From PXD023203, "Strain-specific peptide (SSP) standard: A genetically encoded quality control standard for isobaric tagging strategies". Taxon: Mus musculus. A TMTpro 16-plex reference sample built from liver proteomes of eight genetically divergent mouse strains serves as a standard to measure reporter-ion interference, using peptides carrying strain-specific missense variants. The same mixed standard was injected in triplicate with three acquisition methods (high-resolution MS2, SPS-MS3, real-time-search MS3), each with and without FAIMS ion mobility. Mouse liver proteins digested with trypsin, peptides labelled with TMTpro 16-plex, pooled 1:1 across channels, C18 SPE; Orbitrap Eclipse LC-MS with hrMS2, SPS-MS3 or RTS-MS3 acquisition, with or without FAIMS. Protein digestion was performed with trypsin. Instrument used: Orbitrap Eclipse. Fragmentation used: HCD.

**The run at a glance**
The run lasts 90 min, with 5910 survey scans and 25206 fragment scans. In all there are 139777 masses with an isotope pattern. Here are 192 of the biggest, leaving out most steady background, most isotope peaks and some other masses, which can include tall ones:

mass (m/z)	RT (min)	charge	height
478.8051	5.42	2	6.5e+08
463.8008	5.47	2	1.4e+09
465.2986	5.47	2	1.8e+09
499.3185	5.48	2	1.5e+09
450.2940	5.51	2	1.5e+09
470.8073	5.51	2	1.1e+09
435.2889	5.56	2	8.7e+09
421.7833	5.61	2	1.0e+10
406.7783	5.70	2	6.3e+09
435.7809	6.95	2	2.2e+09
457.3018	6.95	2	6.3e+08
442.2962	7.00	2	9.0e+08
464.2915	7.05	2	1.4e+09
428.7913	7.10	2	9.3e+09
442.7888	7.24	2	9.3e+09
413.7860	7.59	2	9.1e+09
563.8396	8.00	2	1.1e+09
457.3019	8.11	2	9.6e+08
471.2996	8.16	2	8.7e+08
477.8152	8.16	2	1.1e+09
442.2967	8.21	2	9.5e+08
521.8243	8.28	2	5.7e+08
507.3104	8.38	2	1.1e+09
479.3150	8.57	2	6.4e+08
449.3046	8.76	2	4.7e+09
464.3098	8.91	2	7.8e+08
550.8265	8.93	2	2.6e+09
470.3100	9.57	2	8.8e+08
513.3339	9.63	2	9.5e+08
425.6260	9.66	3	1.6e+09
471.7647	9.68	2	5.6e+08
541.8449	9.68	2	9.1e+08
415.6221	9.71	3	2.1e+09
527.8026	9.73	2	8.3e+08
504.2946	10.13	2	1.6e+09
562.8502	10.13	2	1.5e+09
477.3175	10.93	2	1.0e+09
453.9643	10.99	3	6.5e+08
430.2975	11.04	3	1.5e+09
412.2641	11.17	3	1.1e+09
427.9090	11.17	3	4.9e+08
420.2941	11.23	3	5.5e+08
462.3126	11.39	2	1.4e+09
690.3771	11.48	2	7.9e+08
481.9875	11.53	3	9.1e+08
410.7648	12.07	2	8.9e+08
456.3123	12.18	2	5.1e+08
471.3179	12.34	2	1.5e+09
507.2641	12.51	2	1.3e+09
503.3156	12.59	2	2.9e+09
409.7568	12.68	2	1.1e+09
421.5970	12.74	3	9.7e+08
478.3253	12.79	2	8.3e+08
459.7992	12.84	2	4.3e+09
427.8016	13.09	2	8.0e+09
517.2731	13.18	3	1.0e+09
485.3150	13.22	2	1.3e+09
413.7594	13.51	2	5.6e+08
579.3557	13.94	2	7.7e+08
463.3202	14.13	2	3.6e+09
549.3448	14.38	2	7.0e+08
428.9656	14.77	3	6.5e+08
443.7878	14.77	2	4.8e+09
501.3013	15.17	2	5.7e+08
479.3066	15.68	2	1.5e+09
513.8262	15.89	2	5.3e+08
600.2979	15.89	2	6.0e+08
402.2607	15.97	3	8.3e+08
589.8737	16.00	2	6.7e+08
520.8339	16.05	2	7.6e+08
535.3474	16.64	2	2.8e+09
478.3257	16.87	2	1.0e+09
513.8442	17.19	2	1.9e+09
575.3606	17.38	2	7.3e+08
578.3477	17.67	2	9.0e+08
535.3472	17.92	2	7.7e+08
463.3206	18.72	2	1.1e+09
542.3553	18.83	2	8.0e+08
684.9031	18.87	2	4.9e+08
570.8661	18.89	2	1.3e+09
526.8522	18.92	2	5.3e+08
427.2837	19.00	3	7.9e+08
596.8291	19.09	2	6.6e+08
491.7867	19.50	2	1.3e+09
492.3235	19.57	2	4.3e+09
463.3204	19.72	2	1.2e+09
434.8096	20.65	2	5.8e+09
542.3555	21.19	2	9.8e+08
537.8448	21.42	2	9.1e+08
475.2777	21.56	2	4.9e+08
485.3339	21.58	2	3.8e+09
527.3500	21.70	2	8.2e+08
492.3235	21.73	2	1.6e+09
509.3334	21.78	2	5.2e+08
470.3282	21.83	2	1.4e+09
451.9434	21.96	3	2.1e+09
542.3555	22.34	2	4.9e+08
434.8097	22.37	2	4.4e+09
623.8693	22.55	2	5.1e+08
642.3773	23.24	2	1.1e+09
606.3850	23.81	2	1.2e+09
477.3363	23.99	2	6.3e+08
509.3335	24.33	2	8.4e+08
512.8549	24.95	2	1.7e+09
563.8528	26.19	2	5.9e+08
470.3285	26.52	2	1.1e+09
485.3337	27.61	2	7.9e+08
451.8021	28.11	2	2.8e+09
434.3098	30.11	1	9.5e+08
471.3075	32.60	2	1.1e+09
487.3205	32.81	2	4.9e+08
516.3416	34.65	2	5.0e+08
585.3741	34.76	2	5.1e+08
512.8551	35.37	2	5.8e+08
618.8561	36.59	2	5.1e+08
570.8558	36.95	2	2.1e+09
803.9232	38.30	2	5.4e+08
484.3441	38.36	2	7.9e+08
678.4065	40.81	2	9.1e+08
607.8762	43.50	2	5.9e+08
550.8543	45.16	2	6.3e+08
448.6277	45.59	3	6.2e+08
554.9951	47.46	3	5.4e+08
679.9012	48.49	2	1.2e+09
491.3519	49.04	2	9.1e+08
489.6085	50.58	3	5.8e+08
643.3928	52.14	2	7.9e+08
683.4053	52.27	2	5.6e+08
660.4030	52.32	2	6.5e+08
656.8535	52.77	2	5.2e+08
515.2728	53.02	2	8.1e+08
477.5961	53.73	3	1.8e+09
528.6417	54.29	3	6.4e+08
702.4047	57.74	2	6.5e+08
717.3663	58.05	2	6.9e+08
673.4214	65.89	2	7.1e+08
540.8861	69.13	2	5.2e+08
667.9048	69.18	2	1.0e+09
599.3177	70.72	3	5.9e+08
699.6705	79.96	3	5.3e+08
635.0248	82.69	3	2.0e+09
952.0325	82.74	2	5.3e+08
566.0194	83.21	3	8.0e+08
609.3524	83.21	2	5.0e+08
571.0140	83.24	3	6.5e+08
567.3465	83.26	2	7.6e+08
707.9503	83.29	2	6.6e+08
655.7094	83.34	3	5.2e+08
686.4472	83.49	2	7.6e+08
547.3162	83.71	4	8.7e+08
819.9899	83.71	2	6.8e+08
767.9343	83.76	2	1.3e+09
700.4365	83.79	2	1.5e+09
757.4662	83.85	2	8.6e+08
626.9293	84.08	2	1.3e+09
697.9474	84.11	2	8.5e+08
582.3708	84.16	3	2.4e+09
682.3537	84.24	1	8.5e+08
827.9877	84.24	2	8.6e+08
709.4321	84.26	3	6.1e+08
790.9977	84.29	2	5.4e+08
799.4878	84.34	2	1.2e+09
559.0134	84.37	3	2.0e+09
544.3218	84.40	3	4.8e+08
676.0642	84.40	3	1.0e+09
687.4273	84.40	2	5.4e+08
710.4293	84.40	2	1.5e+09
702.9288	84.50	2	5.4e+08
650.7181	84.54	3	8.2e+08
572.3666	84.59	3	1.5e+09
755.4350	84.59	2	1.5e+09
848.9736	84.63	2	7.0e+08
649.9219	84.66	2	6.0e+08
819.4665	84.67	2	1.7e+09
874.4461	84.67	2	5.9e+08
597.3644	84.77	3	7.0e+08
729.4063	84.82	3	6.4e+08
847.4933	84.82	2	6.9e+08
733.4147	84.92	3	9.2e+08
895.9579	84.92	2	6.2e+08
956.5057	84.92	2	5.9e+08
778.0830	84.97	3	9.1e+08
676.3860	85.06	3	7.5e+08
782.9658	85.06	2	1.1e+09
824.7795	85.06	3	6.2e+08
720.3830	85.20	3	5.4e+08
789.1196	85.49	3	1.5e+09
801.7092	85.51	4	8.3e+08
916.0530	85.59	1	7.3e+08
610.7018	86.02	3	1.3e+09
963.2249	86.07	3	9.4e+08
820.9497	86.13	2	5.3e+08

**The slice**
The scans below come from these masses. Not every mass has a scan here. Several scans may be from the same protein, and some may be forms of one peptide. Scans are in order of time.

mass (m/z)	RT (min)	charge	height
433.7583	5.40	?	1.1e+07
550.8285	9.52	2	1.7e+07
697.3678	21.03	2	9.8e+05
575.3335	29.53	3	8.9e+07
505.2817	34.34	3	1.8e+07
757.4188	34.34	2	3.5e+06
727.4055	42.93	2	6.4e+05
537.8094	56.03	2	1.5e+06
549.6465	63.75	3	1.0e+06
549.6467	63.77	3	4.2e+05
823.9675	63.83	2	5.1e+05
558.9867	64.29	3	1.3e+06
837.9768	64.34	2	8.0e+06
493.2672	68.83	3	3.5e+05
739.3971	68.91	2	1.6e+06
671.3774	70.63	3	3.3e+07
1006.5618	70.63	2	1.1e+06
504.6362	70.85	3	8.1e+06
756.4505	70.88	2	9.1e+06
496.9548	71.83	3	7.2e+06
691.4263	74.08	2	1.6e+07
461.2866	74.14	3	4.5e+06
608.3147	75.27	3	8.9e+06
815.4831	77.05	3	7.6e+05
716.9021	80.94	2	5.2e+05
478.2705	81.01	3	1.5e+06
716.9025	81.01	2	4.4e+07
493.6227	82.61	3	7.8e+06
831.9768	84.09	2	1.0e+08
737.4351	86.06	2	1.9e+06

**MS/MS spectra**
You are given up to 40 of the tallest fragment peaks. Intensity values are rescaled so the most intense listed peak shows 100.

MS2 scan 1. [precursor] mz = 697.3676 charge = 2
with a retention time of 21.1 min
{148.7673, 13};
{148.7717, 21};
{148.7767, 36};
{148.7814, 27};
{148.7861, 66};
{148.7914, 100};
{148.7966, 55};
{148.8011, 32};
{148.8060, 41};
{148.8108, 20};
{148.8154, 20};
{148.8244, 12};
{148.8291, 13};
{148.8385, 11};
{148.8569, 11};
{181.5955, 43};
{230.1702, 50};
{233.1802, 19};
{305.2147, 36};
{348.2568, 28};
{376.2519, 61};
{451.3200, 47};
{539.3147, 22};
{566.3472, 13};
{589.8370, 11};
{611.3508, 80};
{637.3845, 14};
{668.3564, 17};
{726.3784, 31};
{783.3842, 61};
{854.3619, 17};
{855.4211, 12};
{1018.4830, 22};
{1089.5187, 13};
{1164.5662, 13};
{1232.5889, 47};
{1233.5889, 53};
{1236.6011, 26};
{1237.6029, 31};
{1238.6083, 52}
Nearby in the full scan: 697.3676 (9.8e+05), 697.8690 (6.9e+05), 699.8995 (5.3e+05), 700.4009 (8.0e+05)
Putative peptide: (tmtpro)-AYEDGCK(tmtpro) (confidence 99%)
Protein: Stress-induced-phosphoprotein 1 (Stip1, Q60864)
Annotation: 305.2147: whole tag; 348.2568: a1; 376.2519: b1; 451.3200: y1; 539.3147: b2; 611.3508: y3; 668.3564: b3; 726.3784: y4; 783.3842: b4; 855.4211: y5; 1018.4830: y6

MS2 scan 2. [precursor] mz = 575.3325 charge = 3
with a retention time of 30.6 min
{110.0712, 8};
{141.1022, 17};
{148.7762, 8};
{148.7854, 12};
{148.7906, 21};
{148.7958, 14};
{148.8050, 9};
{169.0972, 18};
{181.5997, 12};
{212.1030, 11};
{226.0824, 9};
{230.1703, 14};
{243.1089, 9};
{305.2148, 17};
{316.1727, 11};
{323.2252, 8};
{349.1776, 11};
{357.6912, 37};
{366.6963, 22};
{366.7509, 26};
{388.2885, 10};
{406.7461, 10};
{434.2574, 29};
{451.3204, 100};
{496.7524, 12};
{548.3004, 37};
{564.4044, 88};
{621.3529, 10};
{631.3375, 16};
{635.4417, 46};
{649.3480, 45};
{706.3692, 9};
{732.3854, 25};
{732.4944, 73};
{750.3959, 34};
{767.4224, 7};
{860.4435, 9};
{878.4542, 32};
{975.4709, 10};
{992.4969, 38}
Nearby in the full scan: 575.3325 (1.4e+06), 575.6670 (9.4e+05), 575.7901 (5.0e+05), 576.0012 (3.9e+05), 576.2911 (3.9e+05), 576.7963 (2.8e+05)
Putative peptide: (tmtpro)-ENTTQNPALK(tmtpro) (confidence 99%)
Protein: FAD synthase (Flad1, Q8R123)
Annotation: 141.1022: int. PA-CO; 169.0972: int. PA; 212.1030: int. NP; 243.1089: int. QN; 305.2148: whole tag; 366.7509: y4^2; 434.2574: b1; 451.3204: y1; 548.3004: b2; 564.4044: y2; 621.3529: a3; 631.3375: b3-H2O; 635.4417: y3; 649.3480: b3; 732.3854: b4-H2O; 732.4944: y4; 750.3959: b4; 860.4435: b5-H2O; 878.4542: b5; 975.4709: b6-NH3; 992.4969: b6

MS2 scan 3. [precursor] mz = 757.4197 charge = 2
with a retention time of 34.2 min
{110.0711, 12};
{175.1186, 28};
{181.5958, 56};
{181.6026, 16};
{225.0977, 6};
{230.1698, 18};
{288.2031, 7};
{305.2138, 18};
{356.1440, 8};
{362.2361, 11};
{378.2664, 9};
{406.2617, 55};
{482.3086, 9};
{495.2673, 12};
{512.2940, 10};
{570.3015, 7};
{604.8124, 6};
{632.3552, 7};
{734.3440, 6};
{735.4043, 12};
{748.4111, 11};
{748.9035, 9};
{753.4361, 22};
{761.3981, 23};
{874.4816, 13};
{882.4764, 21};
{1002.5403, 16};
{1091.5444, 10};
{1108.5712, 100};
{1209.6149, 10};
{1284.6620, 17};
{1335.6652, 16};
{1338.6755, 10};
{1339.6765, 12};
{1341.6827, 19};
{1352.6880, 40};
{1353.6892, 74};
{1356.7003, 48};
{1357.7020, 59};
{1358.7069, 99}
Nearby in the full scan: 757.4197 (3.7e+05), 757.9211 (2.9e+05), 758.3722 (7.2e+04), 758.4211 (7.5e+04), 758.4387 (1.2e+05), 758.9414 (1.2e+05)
Putative peptide: (tmtpro)-TPEELQHSLR (confidence 99%)
Protein: 2-hydroxyacyl-CoA lyase 1 (Hacl1, Q9QXE0)
Annotation: 110.0711: imm(H); 175.1186: y1; 225.0977: int. HS; 288.2031: y2; 305.2138: whole tag; 356.1440: int. PEE; 378.2664: a1; 406.2617: b1; 495.2673: y4-NH3; 512.2940: y4; 570.3015: b7^2; 604.8124: b8-H2O^2; 632.3552: b3; 734.3440: int. PEELQH; 748.4111: prec-H2O^2; 748.9035: prec-NH3^2; 753.4361: y6; 761.3981: b4; 874.4816: b5; 882.4764: y7; 1002.5403: b6; 1091.5444: y9-NH3; 1108.5712: y9; 1209.6149: b8-NH3

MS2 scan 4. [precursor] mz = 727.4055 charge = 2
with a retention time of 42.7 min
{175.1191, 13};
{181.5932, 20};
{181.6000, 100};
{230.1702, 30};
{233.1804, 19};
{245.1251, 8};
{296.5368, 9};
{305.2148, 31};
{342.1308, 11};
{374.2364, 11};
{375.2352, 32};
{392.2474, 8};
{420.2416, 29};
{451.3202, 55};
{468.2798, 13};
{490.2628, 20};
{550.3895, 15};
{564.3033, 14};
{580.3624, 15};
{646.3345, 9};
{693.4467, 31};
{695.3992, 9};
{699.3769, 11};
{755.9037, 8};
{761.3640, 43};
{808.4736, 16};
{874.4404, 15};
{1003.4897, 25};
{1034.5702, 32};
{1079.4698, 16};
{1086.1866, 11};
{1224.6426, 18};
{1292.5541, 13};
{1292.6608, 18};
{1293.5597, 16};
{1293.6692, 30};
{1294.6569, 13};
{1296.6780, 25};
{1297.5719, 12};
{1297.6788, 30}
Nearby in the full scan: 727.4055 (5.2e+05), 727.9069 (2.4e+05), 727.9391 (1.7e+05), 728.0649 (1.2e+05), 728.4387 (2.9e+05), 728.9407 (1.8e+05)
Putative peptide: (tmtpro)-S(fo)PEDLEK(tmtpro) (confidence 90%)
Protein: Glutathione S-transferase A1 (Gsta1, P13745) (or a close relative)
Annotation: 305.2148: whole tag; 342.1308: int. PED; 392.2474: a1; 420.2416: b1; 451.3202: y1; 580.3624: y2; 646.3345: b3; 693.4467: y3; 761.3640: b4; 808.4736: y4; 874.4404: b5; 1003.4897: b6; 1034.5702: y6

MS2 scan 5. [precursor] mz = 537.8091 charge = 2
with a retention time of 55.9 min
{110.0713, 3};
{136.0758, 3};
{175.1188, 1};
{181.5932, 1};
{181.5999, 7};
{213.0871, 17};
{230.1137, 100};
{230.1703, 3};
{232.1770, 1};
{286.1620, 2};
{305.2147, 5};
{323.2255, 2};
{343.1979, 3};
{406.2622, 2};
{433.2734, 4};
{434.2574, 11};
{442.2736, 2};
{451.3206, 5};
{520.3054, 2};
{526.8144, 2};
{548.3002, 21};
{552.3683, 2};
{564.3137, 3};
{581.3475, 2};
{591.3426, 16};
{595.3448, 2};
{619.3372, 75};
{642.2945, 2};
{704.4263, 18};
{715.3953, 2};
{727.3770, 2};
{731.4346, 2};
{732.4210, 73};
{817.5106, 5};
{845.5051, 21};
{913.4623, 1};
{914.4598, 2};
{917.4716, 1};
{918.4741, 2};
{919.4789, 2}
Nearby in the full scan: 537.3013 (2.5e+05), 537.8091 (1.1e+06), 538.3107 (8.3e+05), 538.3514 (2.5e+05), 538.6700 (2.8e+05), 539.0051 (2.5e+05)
Putative peptide: (tmtpro)-ENALLPN (confidence 98%)
Protein: Fumarylacetoacetase (Fah, P35505)
Annotation: 213.0871: y2-NH3; 230.1137: y2; 305.2147: whole tag; 343.1979: y3; 406.2622: a1; 434.2574: b1; 520.3054: a2; 548.3002: b2; 591.3426: a3; 619.3372: b3; 704.4263: a4; 715.3953: b4-NH3; 732.4210: b4; 817.5106: a5; 845.5051: b5

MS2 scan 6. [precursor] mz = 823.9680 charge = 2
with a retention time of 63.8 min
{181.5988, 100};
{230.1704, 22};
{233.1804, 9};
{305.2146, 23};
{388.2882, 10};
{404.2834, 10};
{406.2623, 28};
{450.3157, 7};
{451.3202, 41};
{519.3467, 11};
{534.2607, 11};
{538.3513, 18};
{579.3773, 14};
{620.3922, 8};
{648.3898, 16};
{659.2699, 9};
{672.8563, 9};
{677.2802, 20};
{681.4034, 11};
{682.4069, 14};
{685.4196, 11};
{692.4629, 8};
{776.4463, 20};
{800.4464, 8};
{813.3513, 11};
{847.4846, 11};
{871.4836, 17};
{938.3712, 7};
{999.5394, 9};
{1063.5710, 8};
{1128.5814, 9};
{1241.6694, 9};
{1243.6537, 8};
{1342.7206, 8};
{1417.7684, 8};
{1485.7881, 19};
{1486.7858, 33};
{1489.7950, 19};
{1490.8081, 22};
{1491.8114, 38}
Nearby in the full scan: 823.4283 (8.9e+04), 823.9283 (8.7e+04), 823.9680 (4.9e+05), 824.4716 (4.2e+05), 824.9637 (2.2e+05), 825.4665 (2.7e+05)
Putative peptide: (tmtpro)-TIEQAS(fo)FSK(tmtpro) (confidence 90%)
Protein: UbiE1 (Tmt1a, Q1XG79)
Annotation: 305.2146: whole tag; 406.2623: b1; 451.3202: y1; 519.3467: b2; 538.3513: y2; 620.3922: a3; 648.3898: b3; 685.4196: y3; 776.4463: b4; 800.4464: y4; 847.4846: b5; 871.4836: y5; 999.5394: y6; 1128.5814: y7; 1241.6694: y8

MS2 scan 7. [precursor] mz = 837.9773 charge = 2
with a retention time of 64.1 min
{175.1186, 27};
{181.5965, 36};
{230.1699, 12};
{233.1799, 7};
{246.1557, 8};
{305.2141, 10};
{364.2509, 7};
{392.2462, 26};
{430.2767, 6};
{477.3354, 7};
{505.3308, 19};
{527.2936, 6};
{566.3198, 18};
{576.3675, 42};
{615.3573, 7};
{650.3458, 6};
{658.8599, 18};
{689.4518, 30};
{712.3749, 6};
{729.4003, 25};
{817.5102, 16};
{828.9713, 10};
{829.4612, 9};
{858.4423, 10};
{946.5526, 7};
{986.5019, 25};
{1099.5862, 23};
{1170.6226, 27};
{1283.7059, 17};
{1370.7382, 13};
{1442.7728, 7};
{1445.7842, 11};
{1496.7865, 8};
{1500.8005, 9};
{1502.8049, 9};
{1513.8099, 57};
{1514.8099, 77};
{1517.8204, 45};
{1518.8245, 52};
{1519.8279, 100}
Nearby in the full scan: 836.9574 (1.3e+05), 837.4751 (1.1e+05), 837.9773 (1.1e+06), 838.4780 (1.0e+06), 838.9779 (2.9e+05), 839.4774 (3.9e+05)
Putative peptide: (tmtpro)-SLAIQENANALAR (confidence 99%)
Protein: Fructose-bisphosphate aldolase B (Aldob, Q91Y97)
Annotation: 175.1186: y1; 246.1557: y2; 305.2141: whole tag; 364.2509: a1; 392.2462: b1; 430.2767: y4; 477.3354: a2; 505.3308: b2; 527.2936: y5-NH3; 576.3675: b3; 615.3573: y6; 689.4518: b4; 712.3749: y7-NH3; 729.4003: y7; 817.5102: b5; 828.9713: prec-H2O^2; 829.4612: prec-NH3^2; 858.4423: y8; 946.5526: b6; 986.5019: y9; 1099.5862: y10; 1170.6226: y11; 1283.7059: y12

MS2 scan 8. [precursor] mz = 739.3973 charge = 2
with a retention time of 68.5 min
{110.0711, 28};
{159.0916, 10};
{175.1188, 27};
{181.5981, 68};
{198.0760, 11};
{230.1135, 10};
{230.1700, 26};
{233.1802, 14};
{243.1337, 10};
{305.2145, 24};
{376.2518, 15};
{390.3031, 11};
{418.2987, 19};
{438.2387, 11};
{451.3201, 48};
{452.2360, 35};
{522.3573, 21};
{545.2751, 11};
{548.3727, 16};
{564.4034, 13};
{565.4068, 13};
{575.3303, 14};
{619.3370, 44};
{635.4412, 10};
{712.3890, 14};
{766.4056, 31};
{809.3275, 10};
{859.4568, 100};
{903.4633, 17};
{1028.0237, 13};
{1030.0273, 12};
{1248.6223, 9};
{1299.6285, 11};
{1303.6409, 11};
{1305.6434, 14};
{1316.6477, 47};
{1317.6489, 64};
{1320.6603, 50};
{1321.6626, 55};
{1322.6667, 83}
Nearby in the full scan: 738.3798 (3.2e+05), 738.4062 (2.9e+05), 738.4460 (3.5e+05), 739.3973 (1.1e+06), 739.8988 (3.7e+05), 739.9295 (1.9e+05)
Putative peptide: (tmtpro)-AQDFHWLTR (confidence 99%)
Protein: 2-hydroxyacyl-CoA lyase 1 (Hacl1, Q9QXE0)
Annotation: 110.0711: imm(H); 159.0916: imm(W); 175.1188: y1; 305.2145: whole tag; 376.2518: b1; 452.2360: b5^2; 545.2751: b6^2; 575.3303: y4; 619.3370: b3; 712.3890: y5; 766.4056: b4; 859.4568: y6; 903.4633: b5

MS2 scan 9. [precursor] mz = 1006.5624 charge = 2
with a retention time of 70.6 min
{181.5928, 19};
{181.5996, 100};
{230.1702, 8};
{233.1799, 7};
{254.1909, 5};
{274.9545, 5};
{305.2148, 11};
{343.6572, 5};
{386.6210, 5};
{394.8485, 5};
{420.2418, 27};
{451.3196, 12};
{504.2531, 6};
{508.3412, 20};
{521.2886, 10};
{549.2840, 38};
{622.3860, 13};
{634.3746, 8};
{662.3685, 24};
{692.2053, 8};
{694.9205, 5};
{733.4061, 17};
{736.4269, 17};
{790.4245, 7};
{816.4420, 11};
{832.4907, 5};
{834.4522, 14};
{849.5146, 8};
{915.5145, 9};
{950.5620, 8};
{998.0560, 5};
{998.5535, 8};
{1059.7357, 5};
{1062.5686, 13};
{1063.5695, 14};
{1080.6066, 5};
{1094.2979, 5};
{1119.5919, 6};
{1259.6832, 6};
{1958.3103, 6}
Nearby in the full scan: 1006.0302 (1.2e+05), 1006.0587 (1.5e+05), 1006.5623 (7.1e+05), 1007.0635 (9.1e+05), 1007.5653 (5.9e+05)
Putative peptide: (tmtpro)-DEIATVETINNGK(tmtpro) (confidence 99%)
Protein: 4-trimethylaminobutyraldehyde dehydrogenase (Aldh9a1, Q9JLJ2)
Annotation: 305.2148: whole tag; 420.2418: b1; 451.3196: y1; 508.3412: y2; 521.2886: a2; 549.2840: b2; 622.3860: y3; 634.3746: a3; 662.3685: b3; 733.4061: b4; 736.4269: y4; 816.4420: b5-H2O; 832.4907: y5-NH3; 834.4522: b5; 849.5146: y5; 915.5145: b6-H2O; 950.5620: y6; 998.0560: prec-NH3^2; 998.5535: prec-NH3^2 13C; 1062.5686: b7; 1063.5695: b7 13C

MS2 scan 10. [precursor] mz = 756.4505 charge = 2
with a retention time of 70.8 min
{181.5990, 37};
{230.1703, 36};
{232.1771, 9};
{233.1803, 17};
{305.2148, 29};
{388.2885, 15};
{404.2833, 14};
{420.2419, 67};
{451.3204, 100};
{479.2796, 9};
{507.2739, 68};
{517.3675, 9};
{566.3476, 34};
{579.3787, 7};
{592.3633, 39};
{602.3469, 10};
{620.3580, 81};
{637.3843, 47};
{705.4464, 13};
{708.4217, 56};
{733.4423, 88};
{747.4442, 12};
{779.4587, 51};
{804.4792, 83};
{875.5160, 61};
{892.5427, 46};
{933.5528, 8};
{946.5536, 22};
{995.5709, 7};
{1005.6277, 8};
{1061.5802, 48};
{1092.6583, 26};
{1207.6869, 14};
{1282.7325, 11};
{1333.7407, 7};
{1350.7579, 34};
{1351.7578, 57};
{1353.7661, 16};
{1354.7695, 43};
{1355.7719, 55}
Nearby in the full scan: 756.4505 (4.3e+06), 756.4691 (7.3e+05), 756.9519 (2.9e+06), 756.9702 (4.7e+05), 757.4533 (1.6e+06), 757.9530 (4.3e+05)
Putative peptide: (tmtpro)-DSILAAADK(tmtpro) (confidence 99%)
Protein: Kynurenine/alpha-aminoadipate aminotransferase, mitochondrial (Aadat, Q9WVM8)
Annotation: 305.2148: whole tag; 420.2419: b1; 451.3204: y1; 479.2796: a2; 507.2739: b2; 566.3476: y2; 592.3633: a3; 602.3469: b3-H2O; 620.3580: b3; 637.3843: y3; 705.4464: a4; 708.4217: y4; 733.4423: b4; 747.4442: prec-H2O^2; 779.4587: y5; 804.4792: b5; 875.5160: b6; 892.5427: y6; 946.5536: b7; 1005.6277: y7; 1061.5802: b8; 1092.6583: y8

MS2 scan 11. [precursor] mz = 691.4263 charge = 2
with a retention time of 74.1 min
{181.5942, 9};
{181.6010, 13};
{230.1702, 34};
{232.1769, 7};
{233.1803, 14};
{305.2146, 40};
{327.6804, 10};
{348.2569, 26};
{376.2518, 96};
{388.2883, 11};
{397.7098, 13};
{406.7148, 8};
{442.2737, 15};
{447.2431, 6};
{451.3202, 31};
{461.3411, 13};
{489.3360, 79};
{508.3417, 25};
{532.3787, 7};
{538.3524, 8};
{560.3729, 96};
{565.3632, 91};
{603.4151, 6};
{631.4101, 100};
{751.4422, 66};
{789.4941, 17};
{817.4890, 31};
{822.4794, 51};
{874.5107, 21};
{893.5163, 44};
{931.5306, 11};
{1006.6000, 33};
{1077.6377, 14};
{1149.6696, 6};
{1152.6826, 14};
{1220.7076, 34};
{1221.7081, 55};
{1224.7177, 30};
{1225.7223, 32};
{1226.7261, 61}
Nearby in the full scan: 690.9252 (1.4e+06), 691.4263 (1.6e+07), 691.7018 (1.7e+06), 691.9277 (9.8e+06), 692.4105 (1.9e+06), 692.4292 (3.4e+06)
Putative peptide: (tmtpro)-ALAAWGGK(tmtpro) (confidence 99%)
Protein: Fructose-bisphosphate aldolase B (Aldob, Q91Y97)
Annotation: 305.2146: whole tag; 348.2569: a1; 376.2518: b1; 451.3202: y1; 461.3411: a2; 489.3360: b2; 508.3417: y2; 532.3787: a3; 560.3729: b3; 565.3632: y3; 603.4151: a4; 631.4101: b4; 751.4422: y4; 789.4941: a5; 817.4890: b5; 822.4794: y5; 874.5107: b6; 893.5163: y6; 931.5306: b7; 1006.6000: y7

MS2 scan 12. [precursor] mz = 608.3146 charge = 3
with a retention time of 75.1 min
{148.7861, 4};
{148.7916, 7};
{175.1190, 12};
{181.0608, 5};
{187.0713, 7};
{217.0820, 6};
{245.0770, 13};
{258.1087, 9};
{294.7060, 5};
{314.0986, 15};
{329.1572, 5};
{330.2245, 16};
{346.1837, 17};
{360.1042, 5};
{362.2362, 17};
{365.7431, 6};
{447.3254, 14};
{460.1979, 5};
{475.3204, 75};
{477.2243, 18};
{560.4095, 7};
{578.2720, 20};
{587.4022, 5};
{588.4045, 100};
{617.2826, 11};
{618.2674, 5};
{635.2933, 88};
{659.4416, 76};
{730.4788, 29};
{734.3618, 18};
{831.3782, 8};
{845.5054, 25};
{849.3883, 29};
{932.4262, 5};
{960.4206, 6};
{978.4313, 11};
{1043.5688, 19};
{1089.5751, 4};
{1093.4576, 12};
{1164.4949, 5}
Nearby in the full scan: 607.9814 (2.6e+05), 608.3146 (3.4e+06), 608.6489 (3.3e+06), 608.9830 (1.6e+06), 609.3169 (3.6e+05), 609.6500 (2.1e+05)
Putative peptide: (tmtpro)-GILAADES(fo)VGTMGNR (confidence 90%)
Protein: Fructose-bisphosphate aldolase B (Aldob, Q91Y97)
Annotation: 175.1190: y1; 187.0713: int. AD; 217.0820: int. DE-CO; 245.0770: int. DE; 258.1087: int. AAD; 329.1572: y3-NH3; 346.1837: y3; 360.1042: int. DES(fo); 362.2362: b1; 447.3254: a2; 460.1979: y4-NH3; 475.3204: b2; 477.2243: y4; 560.4095: a3; 578.2720: y5; 588.4045: b3; 617.2826: y6-H2O; 618.2674: y12^2; 635.2933: y6; 659.4416: b4; 730.4788: b5; 734.3618: y7; 831.3782: y8-H2O; 845.5054: b6; 849.3883: y8; 960.4206: y9-H2O; 978.4313: y9; 1089.5751: b8; 1093.4576: y10; 1164.4949: y11

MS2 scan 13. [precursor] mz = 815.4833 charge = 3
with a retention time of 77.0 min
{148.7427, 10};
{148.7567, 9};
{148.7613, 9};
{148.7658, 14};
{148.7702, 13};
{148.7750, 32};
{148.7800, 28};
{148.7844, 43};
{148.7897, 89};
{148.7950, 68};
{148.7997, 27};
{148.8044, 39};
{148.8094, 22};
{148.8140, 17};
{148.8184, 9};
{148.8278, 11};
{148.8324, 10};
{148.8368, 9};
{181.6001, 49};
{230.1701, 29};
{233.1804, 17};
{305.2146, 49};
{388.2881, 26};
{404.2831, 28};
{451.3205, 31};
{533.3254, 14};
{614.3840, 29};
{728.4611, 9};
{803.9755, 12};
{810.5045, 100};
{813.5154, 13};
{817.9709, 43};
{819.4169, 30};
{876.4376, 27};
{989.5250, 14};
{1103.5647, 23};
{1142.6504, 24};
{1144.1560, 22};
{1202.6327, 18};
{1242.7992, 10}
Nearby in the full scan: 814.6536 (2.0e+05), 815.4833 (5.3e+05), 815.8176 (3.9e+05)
Putative peptide: (tmtpro)-VENGDGINVK(tmtpro)PVYK(tmtpro) (confidence 75%) or (tmtpro)-VENGDGLNVK(tmtpro)PVYK(tmtpro) (confidence 25%)
Leucine and isoleucine cannot be told apart here.
Protein: Complement factor H (Cfh, P06909)
Annotation for the first candidate: 305.2146: whole tag; 404.2831: b1; 451.3205: y1; 533.3254: b2; 614.3840: y2; 728.4611: y7^2; 810.5045: y4; 813.5154: y9^2; 817.9709: b10^2; 819.4169: b5; 876.4376: b6; 989.5250: b7; 1103.5647: b8; 1202.6327: b9; 1242.7992: y5

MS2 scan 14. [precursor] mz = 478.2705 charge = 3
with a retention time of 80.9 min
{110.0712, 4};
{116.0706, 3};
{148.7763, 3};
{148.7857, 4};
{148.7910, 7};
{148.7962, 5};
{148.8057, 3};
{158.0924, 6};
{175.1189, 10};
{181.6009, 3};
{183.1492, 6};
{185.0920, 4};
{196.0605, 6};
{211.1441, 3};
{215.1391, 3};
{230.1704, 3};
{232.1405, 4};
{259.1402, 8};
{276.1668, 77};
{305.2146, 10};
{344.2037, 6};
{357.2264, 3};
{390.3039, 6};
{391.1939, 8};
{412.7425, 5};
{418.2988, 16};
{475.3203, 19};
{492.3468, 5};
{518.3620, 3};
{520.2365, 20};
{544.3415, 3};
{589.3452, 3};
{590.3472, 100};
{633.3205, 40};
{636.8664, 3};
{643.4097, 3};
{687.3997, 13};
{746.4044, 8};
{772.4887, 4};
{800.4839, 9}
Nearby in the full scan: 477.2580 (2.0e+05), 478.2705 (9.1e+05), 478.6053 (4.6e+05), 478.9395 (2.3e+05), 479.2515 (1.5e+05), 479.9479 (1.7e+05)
Putative peptide: (tmtpro)-LGDPLLEDTR (confidence 99%)
Protein: 4-trimethylaminobutyraldehyde dehydrogenase (Aldh9a1, Q9JLJ2)
Annotation: 158.0924: y1-NH3; 175.1189: y1; 183.1492: int. PL-CO; 211.1441: int. PL; 259.1402: y2-NH3; 276.1668: y2; 305.2146: whole tag; 390.3039: a1; 391.1939: y3; 418.2988: b1; 475.3203: b2; 520.2365: y4; 590.3472: b3; 633.3205: y5; 687.3997: b4; 746.4044: y6; 772.4887: a5; 800.4839: b5

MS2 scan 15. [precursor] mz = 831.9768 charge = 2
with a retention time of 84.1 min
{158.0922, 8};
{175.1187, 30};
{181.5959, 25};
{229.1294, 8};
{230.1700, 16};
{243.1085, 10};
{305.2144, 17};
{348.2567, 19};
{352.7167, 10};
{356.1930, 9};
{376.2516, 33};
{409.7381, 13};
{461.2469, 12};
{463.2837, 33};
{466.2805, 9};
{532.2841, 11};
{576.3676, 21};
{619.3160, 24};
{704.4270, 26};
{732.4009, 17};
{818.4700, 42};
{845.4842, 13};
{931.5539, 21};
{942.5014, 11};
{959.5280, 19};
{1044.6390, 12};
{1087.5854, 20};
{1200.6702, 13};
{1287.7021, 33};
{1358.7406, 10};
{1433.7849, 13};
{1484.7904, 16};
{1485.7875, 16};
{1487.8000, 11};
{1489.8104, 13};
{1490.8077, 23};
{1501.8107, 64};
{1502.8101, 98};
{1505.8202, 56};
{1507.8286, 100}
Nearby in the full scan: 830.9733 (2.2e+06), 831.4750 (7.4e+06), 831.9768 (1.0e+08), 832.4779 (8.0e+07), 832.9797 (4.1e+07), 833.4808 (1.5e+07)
Putative peptide: (tmtpro)-ASLQNLLSASQAR (confidence 99%)
Protein: Fumarylacetoacetase (Fah, P35505)
Annotation: 158.0922: y1-NH3; 175.1187: y1; 229.1294: y2-NH3; 243.1085: int. QN; 305.2144: whole tag; 348.2567: a1; 356.1930: int. LQN; 376.2516: b1; 461.2469: y4; 463.2837: b2; 532.2841: y5; 576.3676: b3; 619.3160: y6; 704.4270: b4; 732.4009: y7; 818.4700: b5; 845.4842: y8; 931.5539: b6; 942.5014: y9-NH3; 959.5280: y9; 1044.6390: b7; 1087.5854: y10; 1200.6702: y11; 1287.7021: y12

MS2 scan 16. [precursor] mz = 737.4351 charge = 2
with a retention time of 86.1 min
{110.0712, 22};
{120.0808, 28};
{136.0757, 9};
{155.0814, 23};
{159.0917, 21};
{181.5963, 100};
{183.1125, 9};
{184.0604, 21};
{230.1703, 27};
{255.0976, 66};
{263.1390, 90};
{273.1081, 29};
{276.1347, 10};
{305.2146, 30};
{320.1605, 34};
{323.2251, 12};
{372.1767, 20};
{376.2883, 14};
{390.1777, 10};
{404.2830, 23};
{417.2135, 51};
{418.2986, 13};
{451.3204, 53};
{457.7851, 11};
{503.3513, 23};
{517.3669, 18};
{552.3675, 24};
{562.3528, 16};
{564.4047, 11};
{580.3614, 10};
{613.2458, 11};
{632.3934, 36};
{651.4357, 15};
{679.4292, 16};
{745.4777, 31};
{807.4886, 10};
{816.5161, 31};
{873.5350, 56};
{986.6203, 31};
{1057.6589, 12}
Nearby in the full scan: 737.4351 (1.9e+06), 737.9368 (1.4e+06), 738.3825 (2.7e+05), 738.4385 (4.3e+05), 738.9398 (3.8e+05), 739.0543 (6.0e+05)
Putative peptide: (tmtpro)-VVELAGLAPGPF (confidence 99%)
Protein: Alpha-methylacyl-CoA racemase (Amacr, O09174)
Annotation: 120.0808: imm(F); 155.0814: int. PG; 263.1390: y2; 305.2146: whole tag; 320.1605: y3; 376.2883: a1; 404.2830: b1; 417.2135: y4; 503.3513: b2; 632.3934: b3; 745.4777: b4; 816.5161: b5; 873.5350: b6; 986.6203: b7; 1057.6589: b8

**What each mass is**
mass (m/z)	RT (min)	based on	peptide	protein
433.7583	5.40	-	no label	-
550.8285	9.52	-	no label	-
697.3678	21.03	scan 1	(tmtpro)-AYEDGCK(tmtpro)	Stip1
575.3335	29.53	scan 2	(tmtpro)-ENTTQNPALK(tmtpro)	Flad1
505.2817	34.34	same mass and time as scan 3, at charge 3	(tmtpro)-TPEELQHSLR	Hacl1
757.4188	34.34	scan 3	(tmtpro)-TPEELQHSLR	Hacl1
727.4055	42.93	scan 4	(tmtpro)-S(fo)PEDLEK(tmtpro)	Gsta1 (or a close relative)
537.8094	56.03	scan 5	(tmtpro)-ENALLPN	Fah
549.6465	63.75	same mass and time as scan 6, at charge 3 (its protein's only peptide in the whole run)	(tmtpro)-TIEQAS(fo)FSK(tmtpro)	Tmt1a (rests on one peptide)
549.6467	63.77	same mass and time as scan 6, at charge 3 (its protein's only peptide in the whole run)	(tmtpro)-TIEQAS(fo)FSK(tmtpro)	Tmt1a (rests on one peptide)
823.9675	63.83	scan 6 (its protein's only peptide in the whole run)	(tmtpro)-TIEQAS(fo)FSK(tmtpro)	Tmt1a (rests on one peptide)
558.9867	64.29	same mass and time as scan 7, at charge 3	(tmtpro)-SLAIQENANALAR	Aldob
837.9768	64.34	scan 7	(tmtpro)-SLAIQENANALAR	Aldob
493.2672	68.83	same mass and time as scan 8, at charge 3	(tmtpro)-AQDFHWLTR	Hacl1
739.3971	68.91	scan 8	(tmtpro)-AQDFHWLTR	Hacl1
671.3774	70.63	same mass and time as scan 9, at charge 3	(tmtpro)-DEIATVETINNGK(tmtpro)	Aldh9a1
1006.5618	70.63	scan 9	(tmtpro)-DEIATVETINNGK(tmtpro)	Aldh9a1
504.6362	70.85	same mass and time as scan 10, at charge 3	(tmtpro)-DSILAAADK(tmtpro)	Aadat
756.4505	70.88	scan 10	(tmtpro)-DSILAAADK(tmtpro)	Aadat
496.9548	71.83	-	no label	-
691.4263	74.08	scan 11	(tmtpro)-ALAAWGGK(tmtpro)	Aldob
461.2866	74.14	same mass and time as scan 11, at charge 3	(tmtpro)-ALAAWGGK(tmtpro)	Aldob
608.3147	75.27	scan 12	(tmtpro)-GILAADES(fo)VGTMGNR	Aldob
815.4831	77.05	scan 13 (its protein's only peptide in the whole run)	(tmtpro)-VENGDGINVK(tmtpro)PVYK(tmtpro) (I or L uncertain)	Cfh (rests on one peptide)
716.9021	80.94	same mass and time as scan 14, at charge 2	(tmtpro)-LGDPLLEDTR	Aldh9a1
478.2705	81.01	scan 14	(tmtpro)-LGDPLLEDTR	Aldh9a1
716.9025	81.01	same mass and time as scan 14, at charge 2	(tmtpro)-LGDPLLEDTR	Aldh9a1
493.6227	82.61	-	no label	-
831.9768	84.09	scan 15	(tmtpro)-ASLQNLLSASQAR	Fah
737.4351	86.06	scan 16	(tmtpro)-VVELAGLAPGPF	Amacr

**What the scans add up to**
- Scans 3 and 8: 2 peptides of 2-hydroxyacyl-CoA lyase 1 (Hacl1, Q9QXE0). These scans cover residues 537-546 and 570-578 of its 581 residues.
- Scans 5 and 15: 2 peptides of Fumarylacetoacetase (Fah, P35505). These scans cover residues 83-95 and 145-151 of its 419 residues.
- Scans 7, 11 and 12: 3 peptides of Fructose-bisphosphate aldolase B (Aldob, Q91Y97). These scans cover residues 29-43, 161-173 and 310-317 of its 364 residues.
- Scans 9 and 14: 2 peptides of 4-trimethylaminobutyraldehyde dehydrogenase (Aldh9a1, Q9JLJ2). These scans cover residues 89-101 and 317-326 of its 494 residues.